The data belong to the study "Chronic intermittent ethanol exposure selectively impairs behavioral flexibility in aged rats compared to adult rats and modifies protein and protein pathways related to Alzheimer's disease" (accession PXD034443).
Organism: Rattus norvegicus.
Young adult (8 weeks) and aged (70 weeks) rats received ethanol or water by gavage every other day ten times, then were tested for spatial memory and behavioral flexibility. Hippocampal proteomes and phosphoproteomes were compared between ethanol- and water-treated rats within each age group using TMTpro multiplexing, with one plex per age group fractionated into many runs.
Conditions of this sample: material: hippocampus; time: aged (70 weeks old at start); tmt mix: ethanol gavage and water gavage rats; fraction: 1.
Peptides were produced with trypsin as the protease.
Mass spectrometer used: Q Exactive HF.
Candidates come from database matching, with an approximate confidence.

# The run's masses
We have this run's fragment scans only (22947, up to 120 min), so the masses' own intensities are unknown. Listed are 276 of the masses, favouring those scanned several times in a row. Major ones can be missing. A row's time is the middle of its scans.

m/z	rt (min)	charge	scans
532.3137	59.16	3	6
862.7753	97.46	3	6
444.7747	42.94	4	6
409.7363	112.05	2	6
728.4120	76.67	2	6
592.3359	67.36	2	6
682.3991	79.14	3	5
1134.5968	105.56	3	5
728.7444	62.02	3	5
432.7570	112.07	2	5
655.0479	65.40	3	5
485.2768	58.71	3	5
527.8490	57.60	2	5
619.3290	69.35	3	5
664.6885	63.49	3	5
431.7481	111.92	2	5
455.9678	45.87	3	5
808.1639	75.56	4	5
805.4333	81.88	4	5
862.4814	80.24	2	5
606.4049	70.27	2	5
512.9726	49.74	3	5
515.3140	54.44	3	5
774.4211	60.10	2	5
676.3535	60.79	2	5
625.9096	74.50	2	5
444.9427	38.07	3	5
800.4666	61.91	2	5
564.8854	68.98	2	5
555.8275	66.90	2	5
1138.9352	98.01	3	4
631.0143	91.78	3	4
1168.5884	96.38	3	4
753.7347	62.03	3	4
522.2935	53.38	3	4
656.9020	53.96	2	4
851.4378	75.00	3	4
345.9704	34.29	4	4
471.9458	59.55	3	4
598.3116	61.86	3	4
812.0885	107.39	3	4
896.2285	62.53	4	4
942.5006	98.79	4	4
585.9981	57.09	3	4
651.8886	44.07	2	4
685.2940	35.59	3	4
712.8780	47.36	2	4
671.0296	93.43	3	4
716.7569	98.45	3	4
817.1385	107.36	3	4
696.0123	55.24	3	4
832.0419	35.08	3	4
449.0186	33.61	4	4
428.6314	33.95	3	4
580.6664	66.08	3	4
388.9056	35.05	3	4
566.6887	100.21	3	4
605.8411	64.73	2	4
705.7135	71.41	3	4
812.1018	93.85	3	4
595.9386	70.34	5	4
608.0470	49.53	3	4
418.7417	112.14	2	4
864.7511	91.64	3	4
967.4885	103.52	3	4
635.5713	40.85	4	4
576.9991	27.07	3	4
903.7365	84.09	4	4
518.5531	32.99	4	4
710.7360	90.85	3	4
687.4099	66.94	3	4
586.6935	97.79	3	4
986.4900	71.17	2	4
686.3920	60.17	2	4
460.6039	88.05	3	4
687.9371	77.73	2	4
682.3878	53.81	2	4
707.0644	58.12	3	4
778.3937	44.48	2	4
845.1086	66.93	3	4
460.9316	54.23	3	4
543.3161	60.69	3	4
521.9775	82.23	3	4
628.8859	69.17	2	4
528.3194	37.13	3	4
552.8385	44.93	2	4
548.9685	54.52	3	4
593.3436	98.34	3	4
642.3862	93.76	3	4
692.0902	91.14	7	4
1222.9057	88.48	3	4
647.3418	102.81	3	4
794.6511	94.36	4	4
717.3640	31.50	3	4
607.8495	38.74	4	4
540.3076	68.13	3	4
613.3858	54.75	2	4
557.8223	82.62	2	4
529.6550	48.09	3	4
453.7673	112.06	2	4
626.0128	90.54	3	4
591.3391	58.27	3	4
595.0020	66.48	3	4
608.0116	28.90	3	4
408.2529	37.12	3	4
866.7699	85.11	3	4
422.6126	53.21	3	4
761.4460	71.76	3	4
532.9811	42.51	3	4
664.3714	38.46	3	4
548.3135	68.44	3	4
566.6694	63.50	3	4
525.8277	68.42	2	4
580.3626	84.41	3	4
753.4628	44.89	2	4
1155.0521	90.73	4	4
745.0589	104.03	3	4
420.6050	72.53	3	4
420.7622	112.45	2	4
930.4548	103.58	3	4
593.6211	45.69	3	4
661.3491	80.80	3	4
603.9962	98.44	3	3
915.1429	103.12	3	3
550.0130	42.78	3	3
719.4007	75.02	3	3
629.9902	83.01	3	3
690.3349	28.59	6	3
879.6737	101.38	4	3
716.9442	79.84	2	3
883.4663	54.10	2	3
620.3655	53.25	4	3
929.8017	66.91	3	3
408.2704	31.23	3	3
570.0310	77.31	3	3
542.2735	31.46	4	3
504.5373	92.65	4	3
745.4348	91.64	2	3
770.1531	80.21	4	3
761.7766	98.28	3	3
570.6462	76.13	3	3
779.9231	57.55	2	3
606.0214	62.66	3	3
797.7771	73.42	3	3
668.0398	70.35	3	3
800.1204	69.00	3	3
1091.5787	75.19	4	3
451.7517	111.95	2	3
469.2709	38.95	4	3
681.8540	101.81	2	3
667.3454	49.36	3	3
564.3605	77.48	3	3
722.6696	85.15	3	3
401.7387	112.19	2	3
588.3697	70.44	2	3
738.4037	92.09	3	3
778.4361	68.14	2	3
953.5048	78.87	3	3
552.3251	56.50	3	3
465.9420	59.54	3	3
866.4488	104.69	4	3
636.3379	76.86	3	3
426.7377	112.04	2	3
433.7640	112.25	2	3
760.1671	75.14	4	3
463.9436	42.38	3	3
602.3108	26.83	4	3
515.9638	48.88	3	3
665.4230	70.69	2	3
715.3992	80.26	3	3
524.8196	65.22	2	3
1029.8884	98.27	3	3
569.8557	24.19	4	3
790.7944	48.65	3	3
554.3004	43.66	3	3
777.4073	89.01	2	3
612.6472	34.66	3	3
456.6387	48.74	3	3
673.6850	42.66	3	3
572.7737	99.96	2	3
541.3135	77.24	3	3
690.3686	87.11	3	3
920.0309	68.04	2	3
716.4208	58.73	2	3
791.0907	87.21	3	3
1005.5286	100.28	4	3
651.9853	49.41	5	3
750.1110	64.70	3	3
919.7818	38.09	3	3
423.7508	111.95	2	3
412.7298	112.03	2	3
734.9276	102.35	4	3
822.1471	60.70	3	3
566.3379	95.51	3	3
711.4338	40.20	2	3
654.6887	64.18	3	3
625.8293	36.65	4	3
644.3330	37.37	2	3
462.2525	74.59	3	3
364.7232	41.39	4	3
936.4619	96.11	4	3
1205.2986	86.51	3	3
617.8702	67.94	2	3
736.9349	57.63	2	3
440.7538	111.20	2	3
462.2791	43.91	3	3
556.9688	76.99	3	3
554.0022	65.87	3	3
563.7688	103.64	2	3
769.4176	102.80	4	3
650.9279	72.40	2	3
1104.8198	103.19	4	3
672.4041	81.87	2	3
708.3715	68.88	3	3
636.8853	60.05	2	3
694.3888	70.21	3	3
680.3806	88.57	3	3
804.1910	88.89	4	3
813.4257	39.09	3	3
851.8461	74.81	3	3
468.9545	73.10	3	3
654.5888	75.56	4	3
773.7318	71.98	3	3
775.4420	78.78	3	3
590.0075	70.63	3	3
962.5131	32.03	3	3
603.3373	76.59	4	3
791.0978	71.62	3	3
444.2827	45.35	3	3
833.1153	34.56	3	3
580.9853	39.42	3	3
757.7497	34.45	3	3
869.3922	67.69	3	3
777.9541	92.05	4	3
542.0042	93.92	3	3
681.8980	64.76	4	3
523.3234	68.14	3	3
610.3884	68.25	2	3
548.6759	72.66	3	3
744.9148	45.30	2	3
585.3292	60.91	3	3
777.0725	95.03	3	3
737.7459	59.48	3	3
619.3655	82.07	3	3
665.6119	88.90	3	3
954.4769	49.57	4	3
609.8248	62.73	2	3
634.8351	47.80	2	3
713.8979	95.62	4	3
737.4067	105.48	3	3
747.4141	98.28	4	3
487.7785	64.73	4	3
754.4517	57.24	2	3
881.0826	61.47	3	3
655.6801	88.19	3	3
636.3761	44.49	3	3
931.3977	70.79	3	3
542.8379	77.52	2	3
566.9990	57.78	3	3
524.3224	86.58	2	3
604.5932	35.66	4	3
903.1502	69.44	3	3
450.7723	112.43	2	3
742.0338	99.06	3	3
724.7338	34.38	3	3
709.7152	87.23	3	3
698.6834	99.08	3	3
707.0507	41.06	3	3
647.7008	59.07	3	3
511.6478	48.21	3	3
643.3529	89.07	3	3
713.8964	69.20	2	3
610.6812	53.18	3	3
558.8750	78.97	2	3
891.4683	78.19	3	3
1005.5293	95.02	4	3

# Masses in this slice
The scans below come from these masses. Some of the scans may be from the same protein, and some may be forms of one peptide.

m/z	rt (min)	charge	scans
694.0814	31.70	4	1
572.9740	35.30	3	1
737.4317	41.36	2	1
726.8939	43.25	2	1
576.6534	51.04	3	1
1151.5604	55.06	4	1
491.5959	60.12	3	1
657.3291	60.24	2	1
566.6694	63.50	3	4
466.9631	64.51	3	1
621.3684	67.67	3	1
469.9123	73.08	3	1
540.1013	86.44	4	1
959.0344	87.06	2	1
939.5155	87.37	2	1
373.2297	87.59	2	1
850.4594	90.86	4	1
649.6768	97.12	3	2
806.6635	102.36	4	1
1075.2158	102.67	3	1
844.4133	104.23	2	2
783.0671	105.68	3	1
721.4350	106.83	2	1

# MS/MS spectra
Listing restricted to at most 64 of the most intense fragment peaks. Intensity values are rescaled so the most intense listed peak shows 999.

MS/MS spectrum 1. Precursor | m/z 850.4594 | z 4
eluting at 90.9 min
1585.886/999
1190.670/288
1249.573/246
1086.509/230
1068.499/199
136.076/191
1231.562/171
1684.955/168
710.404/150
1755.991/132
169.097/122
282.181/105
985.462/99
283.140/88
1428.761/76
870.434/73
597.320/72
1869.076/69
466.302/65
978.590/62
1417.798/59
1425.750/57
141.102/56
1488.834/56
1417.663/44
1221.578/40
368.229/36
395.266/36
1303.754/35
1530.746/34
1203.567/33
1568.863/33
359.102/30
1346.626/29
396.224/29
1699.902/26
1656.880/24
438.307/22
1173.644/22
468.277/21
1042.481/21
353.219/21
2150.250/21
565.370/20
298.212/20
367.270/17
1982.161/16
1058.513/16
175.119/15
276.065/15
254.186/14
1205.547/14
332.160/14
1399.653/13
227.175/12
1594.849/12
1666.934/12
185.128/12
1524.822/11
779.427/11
Interpretation: [TMTpro]-YELC[Carbamidomethyl]DTYPALLAVPANIPDEELK[TMTpro]R
Confidence in the match: 0.99
Competing matches: none
From: Phosphatidylinositol-3,5-bisphosphate 3-phosphatase MTMR2 (Mtmr2, A6JN73)
Fragment ions: 1585.886 y11+, 1190.670 y7+, 1249.573 b7+, 1086.509 b6+, 1068.499 b6-H2O+, 136.076 Y immonium, 1231.562 b7-H2O+, 1684.955 y12+, 710.404 b3+, 1755.991 y13+, 169.097 internal-PA, 282.181 internal-PAL, 985.462 b5+, 283.140 internal-PAN, 870.434 b4+, 597.320 b2+, 1869.076 y14+, 466.302 internal-PALLA, 978.590 y5+, 1417.798 y9+, 141.102 internal-PA-CO, 1488.834 y10+, 1417.663 b9+, 1221.578 a7+, 395.266 internal-PALL, 1303.754 y8+, 1530.746 b10+, 1568.863 y11-NH3+, 1346.626 b8+, 396.224 internal-PANI, 1699.902 precursor++, 1173.644 y7-NH3+, 468.277 b1+, 2150.250 y17+, 565.370 internal-PALLAV, 298.212 internal-ALL, 1982.161 y15+, 1058.513 a6+, 175.119 y1+, 276.065 internal-C[Carbamidomethyl]D, 332.160 internal-YPA, 1399.653 b9-H2O+, 227.175 internal-LL, 1666.934 y12-H2O+, 185.128 internal-AL

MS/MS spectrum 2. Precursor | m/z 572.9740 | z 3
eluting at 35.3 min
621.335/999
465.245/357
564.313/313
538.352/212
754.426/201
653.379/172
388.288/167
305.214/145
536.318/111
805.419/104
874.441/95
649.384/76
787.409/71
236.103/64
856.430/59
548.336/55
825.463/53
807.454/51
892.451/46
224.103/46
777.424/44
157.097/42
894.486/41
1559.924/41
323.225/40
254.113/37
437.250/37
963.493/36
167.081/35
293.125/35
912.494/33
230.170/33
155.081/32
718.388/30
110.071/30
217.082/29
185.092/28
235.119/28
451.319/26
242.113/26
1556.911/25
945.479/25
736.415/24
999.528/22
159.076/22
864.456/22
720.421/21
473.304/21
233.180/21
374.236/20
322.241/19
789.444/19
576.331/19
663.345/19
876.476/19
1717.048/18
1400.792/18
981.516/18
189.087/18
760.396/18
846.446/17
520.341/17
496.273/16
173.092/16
Interpretation: [TMTpro]-C[Carbamidomethyl]VGPSSATDK[TMTpro]S
Confidence in the match: 0.99
Competing matches: none
From: Thioredoxin-related transmembrane protein 1 (Tmx1, A0A8I6A1Z5)
Fragment ions: 621.335 b3+, 465.245 b1+, 564.313 b2+, 538.352 y2+, 754.426 y4+, 653.379 y3+, 305.214 cleaved tag, 536.318 a2+, 805.419 b5+, 874.441 b6-H2O+, 649.384 internal-TDK[TMTpro], 787.409 b5-H2O+, 548.336 internal-DK[TMTpro], 825.463 y5+, 807.454 y5-H2O+, 892.451 b6+, 224.103 internal-GPS-H2O, 777.424 a5+, 157.097 internal-VG, 894.486 y6-H2O+, 437.250 a1+, 963.493 b7+, 167.081 internal-PS-H2O, 912.494 y6+, 155.081 internal-GP, 718.388 b4+, 217.082 internal-TD, 185.092 internal-PS, 242.113 internal-GPS, 945.479 b7-H2O+, 736.415 y4-H2O+, 999.528 y7+, 159.076 internal-SA, 864.456 a6+, 720.421 internal-ATDK[TMTpro], 981.516 y7-H2O+, 189.087 internal-TD-CO, 520.341 y2-H2O+, 173.092 internal-AT

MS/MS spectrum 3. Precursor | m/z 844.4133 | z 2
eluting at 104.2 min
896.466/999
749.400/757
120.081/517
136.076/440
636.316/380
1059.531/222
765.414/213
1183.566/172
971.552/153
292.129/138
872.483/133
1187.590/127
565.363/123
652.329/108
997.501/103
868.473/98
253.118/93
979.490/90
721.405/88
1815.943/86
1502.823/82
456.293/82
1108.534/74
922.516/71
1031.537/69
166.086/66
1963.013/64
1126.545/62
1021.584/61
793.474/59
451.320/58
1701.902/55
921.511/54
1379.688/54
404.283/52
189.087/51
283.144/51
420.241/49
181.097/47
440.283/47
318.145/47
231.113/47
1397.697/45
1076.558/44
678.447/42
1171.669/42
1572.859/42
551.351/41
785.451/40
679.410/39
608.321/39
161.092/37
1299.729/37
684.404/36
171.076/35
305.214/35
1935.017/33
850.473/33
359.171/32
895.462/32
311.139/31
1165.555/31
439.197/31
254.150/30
Interpretation: [TMTpro]-DSEIFYQFTSF
Confidence in the match: 0.99
Competing matches: none
From: Prolyl endopeptidase (Prep, O70196)
Fragment ions: 896.466 b5+, 749.400 b4+, 120.081 F immonium, 136.076 Y immonium, 636.316 b3+, 1059.531 b6+, 292.129 internal-YQ, 1187.590 b7+, 868.473 a5+, 253.118 y2+, 721.405 a4+, 1031.537 a6+, 166.086 y1+, 189.087 internal-TS, 283.144 internal-FY-CO, 420.241 b1+, 608.321 a3+, 161.092 internal-TS-CO, 171.076 internal-TS-H2O, 305.214 cleaved tag, 311.139 internal-FY, 439.197 internal-FYQ

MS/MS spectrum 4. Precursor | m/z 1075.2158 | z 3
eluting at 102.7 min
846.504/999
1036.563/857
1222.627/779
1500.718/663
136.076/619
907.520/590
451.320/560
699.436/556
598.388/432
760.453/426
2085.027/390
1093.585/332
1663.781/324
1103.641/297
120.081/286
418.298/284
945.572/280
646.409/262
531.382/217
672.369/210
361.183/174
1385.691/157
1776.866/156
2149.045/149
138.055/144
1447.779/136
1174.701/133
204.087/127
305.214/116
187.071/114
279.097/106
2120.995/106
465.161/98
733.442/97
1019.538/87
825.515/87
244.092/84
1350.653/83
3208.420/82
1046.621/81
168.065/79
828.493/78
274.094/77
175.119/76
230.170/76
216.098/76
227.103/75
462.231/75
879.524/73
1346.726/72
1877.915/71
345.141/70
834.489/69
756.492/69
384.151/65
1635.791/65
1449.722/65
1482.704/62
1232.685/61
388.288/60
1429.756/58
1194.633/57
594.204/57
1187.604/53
Interpretation: [TMTpro]-LIDNFEGEYDYITNEGTVFTFK[TMTpro]
Confidence in the match: 0.99
Competing matches: none
From: Prolyl endopeptidase (Prep, O70196)
Fragment ions: 846.504 y4+, 1036.563 b6+, 1222.627 b8+, 1500.718 b10+, 136.076 Y immonium, 907.520 b5+, 451.320 y1+, 699.436 y3+, 598.388 y2+, 760.453 b4+, 1093.585 b7+, 1663.781 b11+, 1103.641 y7+, 120.081 F immonium, 418.298 b1+, 945.572 y5+, 646.409 b3+, 531.382 b2+, 1385.691 b9+, 1776.866 b12+, 1447.779 y10+, 305.214 cleaved tag, 187.071 internal-EG, 279.097 internal-YD, 2120.995 b15+, 465.161 internal-GEYD, 1019.538 b6-NH3+, 244.092 internal-NE, 1046.621 y6+, 828.493 y4-H2O+, 216.098 internal-TN, 879.524 a5+, 1346.726 y9+, 1877.915 b13+, 345.141 internal-TNE, 1635.791 a11+, 1482.704 b10-H2O+, 1232.685 y8+, 1429.756 y10-H2O+, 1194.633 a8+

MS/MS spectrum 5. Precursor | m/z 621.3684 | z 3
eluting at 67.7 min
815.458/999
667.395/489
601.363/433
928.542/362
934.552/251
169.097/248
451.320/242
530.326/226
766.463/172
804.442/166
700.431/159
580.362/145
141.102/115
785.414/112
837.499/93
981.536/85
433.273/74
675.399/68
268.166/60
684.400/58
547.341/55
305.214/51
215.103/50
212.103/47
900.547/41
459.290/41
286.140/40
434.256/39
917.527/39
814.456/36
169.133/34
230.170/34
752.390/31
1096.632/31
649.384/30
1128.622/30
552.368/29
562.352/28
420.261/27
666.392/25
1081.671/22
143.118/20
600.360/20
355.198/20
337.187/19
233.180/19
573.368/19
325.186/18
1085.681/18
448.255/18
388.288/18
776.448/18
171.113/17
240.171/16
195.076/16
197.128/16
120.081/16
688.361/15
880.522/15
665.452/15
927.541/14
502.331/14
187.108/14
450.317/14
Interpretation: [TMTpro]-PGAAVDLPAVSEK[TMTpro]
Confidence in the match: 0.99
Competing matches: none
From: Pyruvate kinase PKM (Pkm, P11980)
Fragment ions: 815.458 b6+, 667.395 y3+, 601.363 b4+, 928.542 b7+, 934.552 y6+, 169.097 internal-PA, 451.320 y1+, 530.326 b3+, 766.463 y4+, 700.431 b5+, 580.362 y2+, 141.102 internal-PA-CO, 837.499 y5+, 268.166 internal-PAV, 305.214 cleaved tag, 215.103 internal-VD, 900.547 a7+, 459.290 b2+, 286.140 internal-AVD, 917.527 y6-NH3+, 1096.632 b9+, 649.384 y3-H2O+, 562.352 y2-H2O+, 143.118 internal-AV-CO, 355.198 internal-PAVS, 573.368 a4+, 171.113 internal-AV, 502.331 a3+, 187.108 internal-VS

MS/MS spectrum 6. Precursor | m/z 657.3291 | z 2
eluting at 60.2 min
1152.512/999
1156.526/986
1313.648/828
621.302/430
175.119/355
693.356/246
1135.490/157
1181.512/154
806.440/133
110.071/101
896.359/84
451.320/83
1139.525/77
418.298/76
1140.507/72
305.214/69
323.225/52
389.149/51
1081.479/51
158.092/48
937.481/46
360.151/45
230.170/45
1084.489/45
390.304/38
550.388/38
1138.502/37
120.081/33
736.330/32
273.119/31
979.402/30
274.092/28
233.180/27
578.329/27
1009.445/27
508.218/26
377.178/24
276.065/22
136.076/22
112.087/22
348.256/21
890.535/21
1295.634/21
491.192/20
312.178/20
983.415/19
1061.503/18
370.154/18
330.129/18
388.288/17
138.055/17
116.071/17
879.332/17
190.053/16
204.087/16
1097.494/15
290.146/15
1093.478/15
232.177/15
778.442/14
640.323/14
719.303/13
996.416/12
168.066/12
Interpretation: [TMTpro]-IC[Carbamidomethyl]DLMSDR
Confidence in the match: 0.99
Competing matches: none
From: Glutamate receptor ionotropic, NMDA 2B (Grin2b, Q00960)
Fragment ions: 1313.648 precursor+, 621.302 y5+, 175.119 y1+, 693.356 b3+, 806.440 b4+, 896.359 y7+, 418.298 b1+, 305.214 cleaved tag, 389.149 internal-C[Carbamidomethyl]DL, 158.092 y1-NH3+, 937.481 b5+, 360.151 y3-NH3+, 390.304 a1+, 736.330 y6+, 273.119 y2-NH3+, 578.329 b2+, 508.218 y4+, 377.178 y3+, 112.087 R-NH3 immonium, 491.192 y4-NH3+, 879.332 y7-NH3+, 290.146 y2+, 778.442 a4+, 719.303 y6-NH3+

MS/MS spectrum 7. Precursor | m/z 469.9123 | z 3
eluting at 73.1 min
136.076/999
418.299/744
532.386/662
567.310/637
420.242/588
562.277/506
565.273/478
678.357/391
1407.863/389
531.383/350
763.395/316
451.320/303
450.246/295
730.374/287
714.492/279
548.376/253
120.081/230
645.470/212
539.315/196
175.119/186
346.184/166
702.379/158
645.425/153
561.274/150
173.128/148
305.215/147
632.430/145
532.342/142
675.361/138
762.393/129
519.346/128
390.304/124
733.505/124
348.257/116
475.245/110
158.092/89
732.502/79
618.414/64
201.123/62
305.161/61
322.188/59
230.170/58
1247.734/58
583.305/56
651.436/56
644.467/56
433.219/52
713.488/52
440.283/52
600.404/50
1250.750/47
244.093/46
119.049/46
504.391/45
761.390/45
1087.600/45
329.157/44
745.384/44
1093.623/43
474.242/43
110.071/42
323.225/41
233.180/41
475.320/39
Interpretation: [TMTpro]-DFYLDQFR
Confidence in the match: 0.99
Competing matches: none
From: Glutamate receptor ionotropic, NMDA 2B (Grin2b, Q00960)
Fragment ions: 136.076 Y immonium, 567.310 b2+, 420.242 b1+, 565.273 y4+, 678.357 y5+, 450.246 y3+, 730.374 b3+, 120.081 F immonium, 539.315 a2+, 175.119 y1+, 702.379 a3+, 305.215 cleaved tag, 158.092 y1-NH3+, 305.161 y2-NH3+, 322.188 y2+, 433.219 y3-NH3+
Likely interfering peptide: [TMTpro]-LLISLSQGNR/3 at m/z 468.95, with 346.184 y3+, 474.242 y4+, 531.383 b2+, 561.274 y5+, 644.467 b3+, 761.390 y7+

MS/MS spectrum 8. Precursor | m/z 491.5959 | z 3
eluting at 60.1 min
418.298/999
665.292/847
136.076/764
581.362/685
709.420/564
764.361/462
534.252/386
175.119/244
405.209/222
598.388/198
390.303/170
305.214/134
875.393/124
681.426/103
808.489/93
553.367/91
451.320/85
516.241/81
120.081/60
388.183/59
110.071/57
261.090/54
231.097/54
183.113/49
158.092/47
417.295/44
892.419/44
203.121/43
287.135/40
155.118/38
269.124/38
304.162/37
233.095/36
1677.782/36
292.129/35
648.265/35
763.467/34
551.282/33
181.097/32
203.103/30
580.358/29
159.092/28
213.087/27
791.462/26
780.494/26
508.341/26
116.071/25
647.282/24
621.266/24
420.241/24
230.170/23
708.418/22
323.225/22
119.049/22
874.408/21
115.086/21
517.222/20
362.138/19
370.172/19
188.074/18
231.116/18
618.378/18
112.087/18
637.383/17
Interpretation: [TMTpro]-LYQVMETER
Confidence in the match: 0.99
Competing matches: none
From: Serine/threonine-protein kinase SIK3 (Sik3, M0RD40)
Fragment ions: 418.298 b1+, 665.292 y5+, 136.076 Y immonium, 581.362 b2+, 709.420 b3+, 764.361 y6+, 534.252 y4+, 175.119 y1+, 405.209 y3+, 390.303 a1+, 305.214 cleaved tag, 875.393 y7-NH3+, 681.426 a3+, 808.489 b4+, 553.367 a2+, 516.241 y4-H2O+, 388.183 y3-NH3+, 261.090 internal-ME, 231.097 internal-ET, 158.092 y1-NH3+, 892.419 y7+, 203.121 internal-VM-CO, 287.135 y2-NH3+, 304.162 y2+, 233.095 internal-ME-CO, 292.129 internal-YQ, 648.265 y5-NH3+, 203.103 internal-ET-CO, 213.087 internal-ET-H2O, 791.462 b4-NH3+, 780.494 a4+, 647.282 y5-H2O+, 874.408 y7-H2O+, 517.222 y4-NH3+, 362.138 internal-MET, 231.116 internal-VM, 112.087 R-NH3 immonium

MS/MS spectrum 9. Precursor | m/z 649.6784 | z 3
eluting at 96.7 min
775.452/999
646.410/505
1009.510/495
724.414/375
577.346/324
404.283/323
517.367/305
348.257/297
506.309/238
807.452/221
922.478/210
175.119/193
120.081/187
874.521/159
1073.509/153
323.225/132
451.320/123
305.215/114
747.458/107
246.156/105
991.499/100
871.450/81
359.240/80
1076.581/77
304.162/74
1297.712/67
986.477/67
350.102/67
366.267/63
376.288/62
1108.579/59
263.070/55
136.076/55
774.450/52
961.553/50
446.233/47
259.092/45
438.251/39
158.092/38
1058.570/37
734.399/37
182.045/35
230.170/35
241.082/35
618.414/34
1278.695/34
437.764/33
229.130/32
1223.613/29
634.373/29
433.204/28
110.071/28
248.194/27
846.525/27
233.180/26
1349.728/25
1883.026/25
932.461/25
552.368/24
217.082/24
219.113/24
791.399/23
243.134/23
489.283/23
Interpretation: [TMTpro]-VIEEVSDM[Oxidation]FAFIAR
Confidence in the match: 0.99
Competing matches: none
From: Prolyl endopeptidase (Prep, O70196)
Fragment ions: 775.452 b4+, 646.410 b3+, 1009.510 y9-CH4SO+, 724.414 y6+, 577.346 y5+, 404.283 b1+, 517.367 b2+, 506.309 y4+, 807.452 y7-CH4SO+, 922.478 y8-CH4SO+, 175.119 y1+, 120.081 F immonium, 874.521 b5+, 1073.509 y9+, 305.215 cleaved tag, 747.458 a4+, 246.156 y2+, 871.450 y7+, 359.240 y3+, 1076.581 b7+, 986.477 y8+, 350.102 internal-SDM[Oxidation], 376.288 a1+, 1108.579 y10-CH4SO+, 263.070 internal-DM[Oxidation], 961.553 b6+, 259.092 internal-EE, 158.092 y1-NH3+, 1058.570 b7-H2O+, 241.082 internal-EE-H2O, 618.414 a3+, 229.130 y2-NH3+, 1223.613 b8+, 846.525 a5+, 219.113 internal-FA, 243.134 internal-IE, 489.283 y4-NH3+

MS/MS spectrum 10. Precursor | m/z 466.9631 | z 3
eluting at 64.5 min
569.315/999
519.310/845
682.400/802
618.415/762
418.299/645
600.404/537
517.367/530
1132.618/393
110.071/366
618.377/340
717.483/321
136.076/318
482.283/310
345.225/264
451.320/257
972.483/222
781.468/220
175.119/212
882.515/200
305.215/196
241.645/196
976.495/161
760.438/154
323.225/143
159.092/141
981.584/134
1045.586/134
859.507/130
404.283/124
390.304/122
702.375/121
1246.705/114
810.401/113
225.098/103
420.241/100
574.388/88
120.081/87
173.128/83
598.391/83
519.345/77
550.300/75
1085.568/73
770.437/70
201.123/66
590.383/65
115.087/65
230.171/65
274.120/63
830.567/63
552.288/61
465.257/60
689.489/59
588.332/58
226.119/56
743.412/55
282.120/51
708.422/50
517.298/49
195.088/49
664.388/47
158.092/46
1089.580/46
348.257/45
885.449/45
Interpretation: [TMTpro]-IVTVLSHGLR
Confidence in the match: 0.99
Competing matches: none
From: Inositol 1,4,5-trisphosphate-gated calcium channel ITPR1 (Itpr1, P29994)
Fragment ions: 569.315 y5+, 682.400 y6+, 618.415 b3+, 418.299 b1+, 600.404 b3-H2O+, 517.367 b2+, 110.071 H immonium, 717.483 b4+, 482.283 y4+, 345.225 y3+, 781.468 y7+, 175.119 y1+, 882.515 y8+, 305.215 cleaved tag, 241.645 y4++, 981.584 y9+, 390.304 a1+, 225.098 internal-SH, 173.128 internal-VT-CO, 201.123 internal-VT, 830.567 b5+, 552.288 y5-NH3+, 465.257 y4-NH3+, 689.489 a4+, 282.120 internal-SHG, 195.088 internal-HG, 664.388 y6-H2O+, 158.092 y1-NH3+

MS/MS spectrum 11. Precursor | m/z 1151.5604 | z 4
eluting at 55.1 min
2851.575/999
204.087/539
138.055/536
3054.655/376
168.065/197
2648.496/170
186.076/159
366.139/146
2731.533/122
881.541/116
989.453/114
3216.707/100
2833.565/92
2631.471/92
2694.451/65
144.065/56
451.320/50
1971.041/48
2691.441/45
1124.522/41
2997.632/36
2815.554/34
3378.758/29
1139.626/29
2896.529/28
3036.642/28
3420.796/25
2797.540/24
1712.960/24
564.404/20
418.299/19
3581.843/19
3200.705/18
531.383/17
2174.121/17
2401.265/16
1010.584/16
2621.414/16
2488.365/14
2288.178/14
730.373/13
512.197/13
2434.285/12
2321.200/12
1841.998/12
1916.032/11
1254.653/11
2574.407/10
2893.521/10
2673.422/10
Interpretation: [TMTpro]-IISENK[TMTpro]TDEEPGYIK[TMTpro] carrying about 1955 Da of N-glycan of unsettled composition
Confidence in the match: 0.90
Competing matches: none
From: Glutamate receptor ionotropic, NMDA 2B (Grin2b, Q00960)
Fragment ions: 2851.575 Y1+, 204.087 HexNAc oxonium, 138.055 HexNAc fragment oxonium, 3054.655 Y2+, 168.065 HexNAc-2H2O oxonium, 2648.496 Y0+, 186.076 HexNAc-H2O oxonium, 366.139 HexHexNAc oxonium, 881.541 y5+, 3216.707 Y3+, 144.065 HexNAc fragment oxonium, 451.320 y1+, 3378.758 Y4+, 1139.626 y7+, 564.404 y2+, 418.299 b1+, 531.383 b2+, 1010.584 y6+, 1254.653 y8+

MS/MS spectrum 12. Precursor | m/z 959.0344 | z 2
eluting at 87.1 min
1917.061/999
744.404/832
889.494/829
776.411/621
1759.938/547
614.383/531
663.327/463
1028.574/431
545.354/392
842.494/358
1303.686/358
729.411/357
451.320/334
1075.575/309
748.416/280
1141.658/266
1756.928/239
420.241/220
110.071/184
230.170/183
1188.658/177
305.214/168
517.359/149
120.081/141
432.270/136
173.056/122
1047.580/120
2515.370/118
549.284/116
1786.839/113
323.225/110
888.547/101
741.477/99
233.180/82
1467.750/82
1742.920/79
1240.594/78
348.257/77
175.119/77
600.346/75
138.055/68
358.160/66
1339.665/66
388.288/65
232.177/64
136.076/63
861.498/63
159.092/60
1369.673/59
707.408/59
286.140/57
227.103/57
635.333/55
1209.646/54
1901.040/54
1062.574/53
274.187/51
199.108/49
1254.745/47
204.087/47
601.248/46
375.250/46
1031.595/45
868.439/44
Interpretation: [TMTpro]-DENILWLDYK[TMTpro]
Confidence in the match: 0.99
Competing matches: none
From: Pyruvate kinase PKM (Pkm, P11980)
Fragment ions: 1917.061 precursor+, 889.494 b5+, 776.411 b4+, 614.383 y2+, 663.327 b3+, 1028.574 y5+, 842.494 y4+, 1303.686 b8+, 729.411 y3+, 451.320 y1+, 1075.575 b6+, 748.416 a4+, 1141.658 y6+, 420.241 b1+, 1188.658 b7+, 305.214 cleaved tag, 1047.580 a6+, 549.284 b2+, 136.076 Y immonium, 861.498 a5+, 159.092 W immonium, 635.333 a3+, 1254.745 y7+

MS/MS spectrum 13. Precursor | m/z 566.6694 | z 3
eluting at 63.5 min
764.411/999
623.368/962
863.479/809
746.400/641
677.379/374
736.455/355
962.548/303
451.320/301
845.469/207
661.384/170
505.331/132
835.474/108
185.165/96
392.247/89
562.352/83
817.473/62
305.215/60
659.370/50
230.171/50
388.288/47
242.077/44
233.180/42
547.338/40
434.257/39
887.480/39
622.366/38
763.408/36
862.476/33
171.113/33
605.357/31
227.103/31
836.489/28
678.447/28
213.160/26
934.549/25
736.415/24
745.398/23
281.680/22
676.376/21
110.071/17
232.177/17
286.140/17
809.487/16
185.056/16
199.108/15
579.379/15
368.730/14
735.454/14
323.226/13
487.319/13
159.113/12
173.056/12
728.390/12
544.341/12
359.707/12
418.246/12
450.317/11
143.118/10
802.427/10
Interpretation: [TMTpro]-SIGDSVVIGDK[TMTpro]
Confidence in the match: 0.99
Competing matches: none
From: Inositol 1,4,5-trisphosphate-gated calcium channel ITPR1 (Itpr1, P29994)
Fragment ions: 764.411 b5+, 623.368 y3+, 863.479 b6+, 746.400 b5-H2O+, 677.379 b4+, 736.455 y4+, 962.548 b7+, 451.320 y1+, 845.469 b6-H2O+, 505.331 b2+, 185.165 internal-VI-CO, 392.247 b1+, 562.352 b3+, 305.215 cleaved tag, 659.370 b4-H2O+, 171.113 internal-IG, 605.357 y3-H2O+, 213.160 internal-VI, 934.549 a7+, 736.415 a5+, 286.140 internal-IGD, 368.730 y4++, 487.319 b2-H2O+, 173.056 internal-GD, 544.341 b3-H2O+, 143.118 internal-IG-CO

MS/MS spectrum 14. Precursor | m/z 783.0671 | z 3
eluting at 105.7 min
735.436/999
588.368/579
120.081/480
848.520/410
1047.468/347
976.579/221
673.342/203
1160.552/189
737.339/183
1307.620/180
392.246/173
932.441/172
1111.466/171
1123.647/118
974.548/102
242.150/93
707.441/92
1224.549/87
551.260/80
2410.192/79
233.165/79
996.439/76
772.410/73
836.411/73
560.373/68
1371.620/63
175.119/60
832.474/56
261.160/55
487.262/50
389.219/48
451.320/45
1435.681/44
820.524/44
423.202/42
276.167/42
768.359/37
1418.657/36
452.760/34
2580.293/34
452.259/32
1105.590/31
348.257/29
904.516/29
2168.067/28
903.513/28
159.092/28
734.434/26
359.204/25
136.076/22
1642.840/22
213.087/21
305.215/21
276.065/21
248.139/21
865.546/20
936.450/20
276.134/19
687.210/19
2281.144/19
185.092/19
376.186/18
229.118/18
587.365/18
Interpretation: [TMTpro]-SPVFLQFIDC[Carbamidomethyl]VWQM[Oxidation]TR
Confidence in the match: 0.99
Competing matches: none
From: Phosphatidylinositol-3,5-bisphosphate 3-phosphatase MTMR2 (Mtmr2, A6JN73)
Fragment ions: 735.436 b4+, 588.368 b3+, 120.081 F immonium, 848.520 b5+, 1047.468 y8-CH4SO+, 976.579 b6+, 673.342 y5-CH4SO+, 1160.552 y9-CH4SO+, 737.339 y5+, 1307.620 y10-CH4SO+, 392.246 b1+, 932.441 y7-CH4SO+, 1111.466 y8+, 1123.647 b7+, 242.150 internal-LQ, 707.441 a4+, 1224.549 y9+, 551.260 y4+, 233.165 internal-FL-CO, 996.439 y7+, 772.410 y6-CH4SO+, 836.411 y6+, 560.373 a3+, 1371.620 y10+, 175.119 y1+, 261.160 internal-FL, 487.262 y4-CH4SO+, 389.219 internal-FLQ, 1435.681 y11-CH4SO+, 820.524 a5+, 423.202 y3+, 276.167 y2+, 159.092 W immonium, 359.204 y3-CH4SO+, 305.215 cleaved tag, 276.065 internal-DC[Carbamidomethyl], 276.134 y4++, 376.186 internal-FID, 229.118 internal-ID

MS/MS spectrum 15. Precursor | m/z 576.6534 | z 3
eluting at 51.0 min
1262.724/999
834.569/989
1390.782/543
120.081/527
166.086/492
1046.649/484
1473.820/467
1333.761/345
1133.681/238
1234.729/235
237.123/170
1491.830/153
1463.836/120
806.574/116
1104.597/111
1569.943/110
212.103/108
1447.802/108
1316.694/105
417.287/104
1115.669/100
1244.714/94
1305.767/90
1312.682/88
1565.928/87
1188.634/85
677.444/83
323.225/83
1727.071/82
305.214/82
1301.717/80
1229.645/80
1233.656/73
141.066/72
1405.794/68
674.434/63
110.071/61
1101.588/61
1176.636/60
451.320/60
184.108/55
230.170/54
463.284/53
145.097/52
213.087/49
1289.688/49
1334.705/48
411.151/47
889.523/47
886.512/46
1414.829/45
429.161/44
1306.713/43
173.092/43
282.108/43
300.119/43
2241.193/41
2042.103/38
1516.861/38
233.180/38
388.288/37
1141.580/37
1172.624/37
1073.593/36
Interpretation: [TMTpro]-PK[TMTpro]PDSEAGTAF
Confidence in the match: 0.99
Competing matches: none
From: Pyruvate kinase PKM (Pkm, P11980)
Fragment ions: 1262.724 b6+, 834.569 b2+, 1390.782 b8+, 120.081 F immonium, 166.086 y1+, 1046.649 b4+, 1473.820 b9-H2O+, 1333.761 b7+, 1133.681 b5+, 1234.729 a6+, 237.123 y2+, 1491.830 b9+, 1463.836 a9+, 806.574 a2+, 1115.669 b5-H2O+, 1244.714 b6-H2O+, 1305.767 a7+, 305.214 cleaved tag, 145.097 internal-TA-CO, 213.087 internal-PD, 429.161 internal-PDSE, 173.092 internal-TA, 282.108 internal-PDS-H2O, 300.119 internal-PDS

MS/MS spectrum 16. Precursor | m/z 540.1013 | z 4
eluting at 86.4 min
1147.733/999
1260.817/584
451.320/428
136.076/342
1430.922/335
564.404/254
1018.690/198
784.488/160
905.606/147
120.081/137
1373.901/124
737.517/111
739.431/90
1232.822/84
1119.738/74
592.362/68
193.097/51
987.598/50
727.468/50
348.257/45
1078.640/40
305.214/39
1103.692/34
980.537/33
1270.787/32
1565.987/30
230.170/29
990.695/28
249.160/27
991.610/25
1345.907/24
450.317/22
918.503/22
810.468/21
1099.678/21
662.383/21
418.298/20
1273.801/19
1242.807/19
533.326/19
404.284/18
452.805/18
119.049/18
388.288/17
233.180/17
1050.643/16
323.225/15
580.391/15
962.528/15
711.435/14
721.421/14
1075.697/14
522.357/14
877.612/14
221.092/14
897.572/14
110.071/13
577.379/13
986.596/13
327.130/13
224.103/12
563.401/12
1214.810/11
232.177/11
Interpretation: [TMTpro]-K[TMTpro]PALELLGYLK[TMTpro]
Confidence in the match: 0.99
Competing matches: none
From: Small ribosomal subunit protein mS29 (Dap3, A0A0G2K264)
Fragment ions: 1147.733 b5+, 1260.817 b6+, 451.320 y1+, 136.076 Y immonium, 1430.922 b8+, 564.404 y2+, 1018.690 b4+, 784.488 y4+, 905.606 b3+, 1373.901 b7+, 737.517 b1+, 1232.822 a6+, 1119.738 a5+, 193.097 internal-GY-CO, 727.468 y3+, 305.214 cleaved tag, 990.695 a4+, 1345.907 a7+, 1242.807 b6-H2O+, 877.612 a3+, 221.092 internal-GY, 897.572 y5+

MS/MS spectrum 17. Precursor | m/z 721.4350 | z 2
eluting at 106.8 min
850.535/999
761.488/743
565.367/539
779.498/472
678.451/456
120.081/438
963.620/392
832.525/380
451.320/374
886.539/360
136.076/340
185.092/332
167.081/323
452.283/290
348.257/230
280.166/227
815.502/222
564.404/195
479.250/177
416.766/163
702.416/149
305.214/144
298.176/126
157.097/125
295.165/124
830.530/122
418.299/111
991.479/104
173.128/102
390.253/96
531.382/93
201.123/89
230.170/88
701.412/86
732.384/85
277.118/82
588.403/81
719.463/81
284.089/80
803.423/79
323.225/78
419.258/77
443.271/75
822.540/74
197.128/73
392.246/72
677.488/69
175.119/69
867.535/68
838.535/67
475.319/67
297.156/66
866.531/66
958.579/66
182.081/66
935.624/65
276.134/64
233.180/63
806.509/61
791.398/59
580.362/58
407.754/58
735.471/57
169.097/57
Interpretation: [TMTpro]-FIITALPSIY
Confidence in the match: 0.99
Competing matches: none
From: Thioredoxin-related transmembrane protein 1 (Tmx1, A0A8I6A1Z5)
Fragment ions: 850.535 b5+, 761.488 b4-H2O+, 565.367 b2+, 779.498 b4+, 678.451 b3+, 120.081 F immonium, 963.620 b6+, 832.525 b5-H2O+, 136.076 Y immonium, 185.092 internal-PS, 167.081 internal-PS-H2O, 452.283 b1+, 280.166 internal-LPS-H2O, 479.250 y4+, 305.214 cleaved tag, 298.176 internal-LPS, 157.097 internal-PS-CO, 295.165 y2+, 173.128 internal-SI-CO, 201.123 internal-SI, 822.540 a5+, 182.081 y1+, 935.624 a6+

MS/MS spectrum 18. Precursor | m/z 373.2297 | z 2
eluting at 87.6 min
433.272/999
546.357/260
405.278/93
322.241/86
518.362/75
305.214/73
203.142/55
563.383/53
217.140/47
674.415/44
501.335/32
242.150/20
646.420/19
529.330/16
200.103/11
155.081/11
Interpretation: no confident match

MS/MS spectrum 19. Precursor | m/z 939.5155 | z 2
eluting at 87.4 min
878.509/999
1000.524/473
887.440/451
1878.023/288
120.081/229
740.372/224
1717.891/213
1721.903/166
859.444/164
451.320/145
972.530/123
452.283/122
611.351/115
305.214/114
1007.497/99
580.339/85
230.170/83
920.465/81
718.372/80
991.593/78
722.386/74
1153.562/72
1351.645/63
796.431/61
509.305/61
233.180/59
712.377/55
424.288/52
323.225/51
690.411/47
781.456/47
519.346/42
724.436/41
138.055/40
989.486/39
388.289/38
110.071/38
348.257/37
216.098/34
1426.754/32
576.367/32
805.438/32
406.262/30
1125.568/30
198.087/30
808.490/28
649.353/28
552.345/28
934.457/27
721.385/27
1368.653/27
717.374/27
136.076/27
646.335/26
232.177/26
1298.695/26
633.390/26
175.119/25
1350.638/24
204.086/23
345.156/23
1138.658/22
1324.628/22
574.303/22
Interpretation: [TMTpro]-FGAC[Carbamidomethyl]FIPGLC[Carbamidomethyl]K[TMTpro]
Confidence in the match: 0.99
Competing matches: none
From: Tectonin beta-propeller repeat containing 2 (Tecpr2, A0ABK0LI88)
Fragment ions: 878.509 y5+, 1000.524 b6+, 887.440 b5+, 1878.023 precursor+, 120.081 F immonium, 740.372 b4+, 859.444 a5+, 451.320 y1+, 972.530 a6+, 452.283 b1+, 611.351 y2+, 305.214 cleaved tag, 580.339 b3+, 991.593 y6+, 509.305 b2+, 712.377 a4+, 424.288 a1+, 781.456 y4+, 724.436 y3+, 1426.754 y10+, 552.345 a3+, 1298.695 y8+, 1138.658 y7+

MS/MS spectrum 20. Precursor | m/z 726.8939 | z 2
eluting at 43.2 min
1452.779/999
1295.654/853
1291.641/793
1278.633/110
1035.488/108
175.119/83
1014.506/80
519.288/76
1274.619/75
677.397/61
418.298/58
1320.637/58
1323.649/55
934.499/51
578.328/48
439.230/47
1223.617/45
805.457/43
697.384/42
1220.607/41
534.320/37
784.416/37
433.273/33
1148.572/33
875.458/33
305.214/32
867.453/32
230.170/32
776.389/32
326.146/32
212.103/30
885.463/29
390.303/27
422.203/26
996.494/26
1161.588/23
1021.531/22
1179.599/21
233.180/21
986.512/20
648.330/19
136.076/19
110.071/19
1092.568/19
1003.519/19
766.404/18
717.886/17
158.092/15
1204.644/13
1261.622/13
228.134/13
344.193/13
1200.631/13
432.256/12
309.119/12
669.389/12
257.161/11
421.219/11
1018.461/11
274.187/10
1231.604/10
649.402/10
Interpretation: [TMTpro]-LC[Carbamidomethyl]VQESASVR
Confidence in the match: 0.99
Competing matches: none
From: Inositol 1,4,5-trisphosphate-gated calcium channel ITPR1 (Itpr1, P29994)
Fragment ions: 1452.779 precursor+, 1035.488 y9+, 175.119 y1+, 519.288 y5+, 677.397 b3+, 418.298 b1+, 934.499 b5+, 578.328 b2+, 805.457 b4+, 875.458 y8+, 305.214 cleaved tag, 776.389 y7+, 390.303 a1+, 1161.588 b8-H2O+, 1021.531 b6+, 1179.599 b8+, 648.330 y6+, 1092.568 b7+, 1003.519 b6-H2O+, 717.886 precursor-H2O++, 158.092 y1-NH3+, 344.193 y3-NH3+, 432.256 y4+, 257.161 y2-NH3+, 1018.461 y9-NH3+, 274.187 y2+, 649.402 a3+

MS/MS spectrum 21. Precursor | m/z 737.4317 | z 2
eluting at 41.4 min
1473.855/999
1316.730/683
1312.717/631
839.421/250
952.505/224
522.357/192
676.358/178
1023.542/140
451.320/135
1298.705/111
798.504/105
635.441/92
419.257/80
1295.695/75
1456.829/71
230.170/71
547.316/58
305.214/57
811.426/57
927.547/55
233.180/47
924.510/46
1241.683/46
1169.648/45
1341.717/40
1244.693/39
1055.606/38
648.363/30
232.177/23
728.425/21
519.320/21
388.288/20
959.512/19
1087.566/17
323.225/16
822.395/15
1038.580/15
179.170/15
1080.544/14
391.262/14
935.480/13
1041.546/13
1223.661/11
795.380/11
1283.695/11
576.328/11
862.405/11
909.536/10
Interpretation: [TMTpro]-NQEYIAK[TMTpro]
Confidence in the match: 0.99
Competing matches: none
From: Inositol 1,4,5-trisphosphate-gated calcium channel ITPR1 (Itpr1, P29994) (or a close relative)
Fragment ions: 1473.855 precursor+, 839.421 b4+, 952.505 b5+, 522.357 y2+, 676.358 b3+, 1023.542 b6+, 451.320 y1+, 798.504 y4+, 635.441 y3+, 419.257 b1+, 547.316 b2+, 305.214 cleaved tag, 811.426 a4+, 927.547 y5+, 924.510 a5+, 1055.606 y6+, 648.363 a3+, 728.425 precursor-H2O++, 519.320 a2+, 822.395 b4-NH3+, 1038.580 y6-NH3+, 391.262 a1+, 935.480 b5-NH3+, 909.536 y5-H2O+

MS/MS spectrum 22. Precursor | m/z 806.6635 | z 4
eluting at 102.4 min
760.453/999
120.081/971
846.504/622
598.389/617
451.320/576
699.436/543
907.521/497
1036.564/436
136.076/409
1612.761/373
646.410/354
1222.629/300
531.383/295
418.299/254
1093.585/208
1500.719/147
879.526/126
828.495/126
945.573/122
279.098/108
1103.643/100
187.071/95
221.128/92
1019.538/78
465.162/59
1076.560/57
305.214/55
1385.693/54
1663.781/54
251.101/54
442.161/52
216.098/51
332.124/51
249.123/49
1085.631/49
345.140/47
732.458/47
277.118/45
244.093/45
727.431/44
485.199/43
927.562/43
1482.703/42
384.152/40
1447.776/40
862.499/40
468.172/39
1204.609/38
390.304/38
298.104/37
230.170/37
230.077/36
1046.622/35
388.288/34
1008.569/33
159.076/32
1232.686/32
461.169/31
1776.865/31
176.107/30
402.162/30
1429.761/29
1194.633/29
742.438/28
Same neutral mass as scan 4, in a different charge state and at about the same time. The peaks in common include that scan's y2+, y3+, y4+, y5+, y6+, y7+, y8+ and y10+.
Interpretation: [TMTpro]-LIDNFEGEYDYITNEGTVFTFK[TMTpro]
Confidence in the match: 0.99
Competing matches: none
From: Prolyl endopeptidase (Prep, O70196)
Fragment ions: 760.453 b4+, 120.081 F immonium, 846.504 y4+, 598.389 y2+, 451.320 y1+, 699.436 y3+, 907.521 b5+, 1036.564 b6+, 136.076 Y immonium, 646.410 b3+, 1222.629 b8+, 531.383 b2+, 418.299 b1+, 1093.585 b7+, 1500.719 b10+, 879.526 a5+, 828.495 y4-H2O+, 945.573 y5+, 279.098 internal-YD, 1103.643 y7+, 187.071 internal-EG, 221.128 internal-FT-CO, 1019.538 b6-NH3+, 465.162 internal-GEYD, 1076.560 b7-NH3+, 305.214 cleaved tag, 1385.693 b9+, 1663.781 b11+, 251.101 internal-YD-CO, 442.161 internal-YDY, 216.098 internal-TN, 249.123 internal-FT, 1085.631 y7-H2O+, 345.140 internal-TNE, 732.458 a4+, 277.118 internal-FE, 244.093 internal-NE, 927.562 y5-H2O+, 1482.703 b10-H2O+, 1447.776 y10+, 1204.609 b8-H2O+, 390.304 a1+, 230.077 internal-DN, 1046.622 y6+, 1008.569 a6+, 159.076 internal-GT, 1232.686 y8+, 1776.865 b12+, 402.162 internal-TNEG, 1429.761 y10-H2O+, 1194.633 a8+, 742.438 b4-H2O+

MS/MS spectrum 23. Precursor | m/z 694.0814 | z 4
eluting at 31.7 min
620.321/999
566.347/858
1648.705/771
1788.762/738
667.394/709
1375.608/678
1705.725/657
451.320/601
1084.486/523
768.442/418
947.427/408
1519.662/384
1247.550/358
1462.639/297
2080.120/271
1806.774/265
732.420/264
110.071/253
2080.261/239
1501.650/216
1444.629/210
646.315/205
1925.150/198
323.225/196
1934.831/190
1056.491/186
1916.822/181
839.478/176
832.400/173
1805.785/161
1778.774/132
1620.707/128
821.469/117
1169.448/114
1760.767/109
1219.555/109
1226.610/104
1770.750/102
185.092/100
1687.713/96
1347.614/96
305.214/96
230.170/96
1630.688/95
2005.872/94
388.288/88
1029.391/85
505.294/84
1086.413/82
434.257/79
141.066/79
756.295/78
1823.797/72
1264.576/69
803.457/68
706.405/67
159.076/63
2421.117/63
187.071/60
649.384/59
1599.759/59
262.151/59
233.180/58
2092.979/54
Interpretation: [TMTpro]-EADPDDHYQSGEGTQATTDK[TMTpro]
Confidence in the match: 0.99
Competing matches: none
From: Inositol 1,4,5-trisphosphate-gated calcium channel ITPR1 (Itpr1, P29994)
Fragment ions: 620.321 b3+, 566.347 y2+, 1648.705 b12+, 1788.762 b14-H2O+, 667.394 y3+, 1375.608 b9+, 1705.725 b13+, 451.320 y1+, 1084.486 b7+, 768.442 y4+, 947.427 b6+, 1519.662 b11+, 1247.550 b8+, 1462.639 b10+, 1806.774 b14+, 110.071 H immonium, 1501.650 b11-H2O+, 1444.629 b10-H2O+, 1934.831 b15+, 1056.491 a7+, 1916.822 b15-H2O+, 839.478 y5+, 832.400 b5+, 1778.774 a14+, 1620.707 a12+, 821.469 y5-H2O+, 1219.555 a8+, 1687.713 b13-H2O+, 1347.614 a9+, 305.214 cleaved tag, 1630.688 b12-H2O+, 2005.872 b16+, 505.294 b2+, 434.257 b1+, 141.066 internal-GT-H2O, 756.295 internal-PDDHYQ, 159.076 internal-GT, 187.071 internal-AD, 649.384 y3-H2O+

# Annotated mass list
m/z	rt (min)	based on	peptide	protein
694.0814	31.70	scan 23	[TMTpro]-EADPDDHYQSGEGTQATTDK[TMTpro]	Itpr1
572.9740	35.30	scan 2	[TMTpro]-C[Carbamidomethyl]VGPSSATDK[TMTpro]S	Tmx1
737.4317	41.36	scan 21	[TMTpro]-NQEYIAK[TMTpro]	Itpr1 (or a close relative)
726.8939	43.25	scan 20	[TMTpro]-LC[Carbamidomethyl]VQESASVR	Itpr1
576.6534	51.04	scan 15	[TMTpro]-PK[TMTpro]PDSEAGTAF	Pkm
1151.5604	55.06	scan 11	[TMTpro]-IISENK[TMTpro]TDEEPGYIK[TMTpro] with an N-glycan of about 1955 Da, composition not settled	Grin2b
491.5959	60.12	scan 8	[TMTpro]-LYQVMETER	Sik3
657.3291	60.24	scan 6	[TMTpro]-IC[Carbamidomethyl]DLMSDR	Grin2b
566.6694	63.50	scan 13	[TMTpro]-SIGDSVVIGDK[TMTpro]	Itpr1
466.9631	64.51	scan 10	[TMTpro]-IVTVLSHGLR	Itpr1
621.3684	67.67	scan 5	[TMTpro]-PGAAVDLPAVSEK[TMTpro]	Pkm
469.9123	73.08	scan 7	[TMTpro]-DFYLDQFR	Grin2b
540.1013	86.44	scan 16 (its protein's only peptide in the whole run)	[TMTpro]-K[TMTpro]PALELLGYLK[TMTpro]	Dap3 (rests on one peptide)
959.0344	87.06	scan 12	[TMTpro]-DENILWLDYK[TMTpro]	Pkm
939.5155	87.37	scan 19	[TMTpro]-FGAC[Carbamidomethyl]FIPGLC[Carbamidomethyl]K[TMTpro]	Tecpr2
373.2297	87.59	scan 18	unassigned	-
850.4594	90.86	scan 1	[TMTpro]-YELC[Carbamidomethyl]DTYPALLAVPANIPDEELK[TMTpro]R	Mtmr2
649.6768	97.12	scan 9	[TMTpro]-VIEEVSDM[Oxidation]FAFIAR	Prep
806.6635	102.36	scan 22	[TMTpro]-LIDNFEGEYDYITNEGTVFTFK[TMTpro]	Prep
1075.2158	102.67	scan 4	[TMTpro]-LIDNFEGEYDYITNEGTVFTFK[TMTpro]	Prep
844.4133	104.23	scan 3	[TMTpro]-DSEIFYQFTSF	Prep
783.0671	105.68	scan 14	[TMTpro]-SPVFLQFIDC[Carbamidomethyl]VWQM[Oxidation]TR	Mtmr2
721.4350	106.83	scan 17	[TMTpro]-FIITALPSIY	Tmx1

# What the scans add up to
- Scans 1 and 14: 2 peptides of Phosphatidylinositol-3,5-bisphosphate 3-phosphatase MTMR2 (Mtmr2, A6JN73). These scans cover residues 234-257 and 477-492 of its 643 residues.
- Scans 2 and 17: 2 peptides of Thioredoxin-related transmembrane protein 1 (Tmx1, A0A8I6A1Z5). These scans cover residues 165-174 and 338-348 of its 348 residues.
- Scans 3, 4, 9 and 22: 3 peptides of Prolyl endopeptidase (Prep, O70196). These scans cover residues 282-303, 391-401 and 689-702 of its 710 residues.
- Scans 5, 12 and 15: 3 peptides of Pyruvate kinase PKM (Pkm, P11980). These scans cover residues 2-12, 153-162 and 212-224 of its 531 residues.
- Scans 6, 7 and 11: 3 peptides of Glutamate receptor ionotropic, NMDA 2B (Grin2b, Q00960). These scans cover residues 85-92, 440-454 and 1131-1138 of its 1482 residues.
- Scans 10, 13, 20, 21 and 23: 5 peptides of Inositol 1,4,5-trisphosphate-gated calcium channel ITPR1 (Itpr1, P29994). These scans cover residues 171-181, 570-576, 1186-1195, 1933-1952 and 2535-2544 of its 2750 residues. 1 of the peptides could also come from a close relative.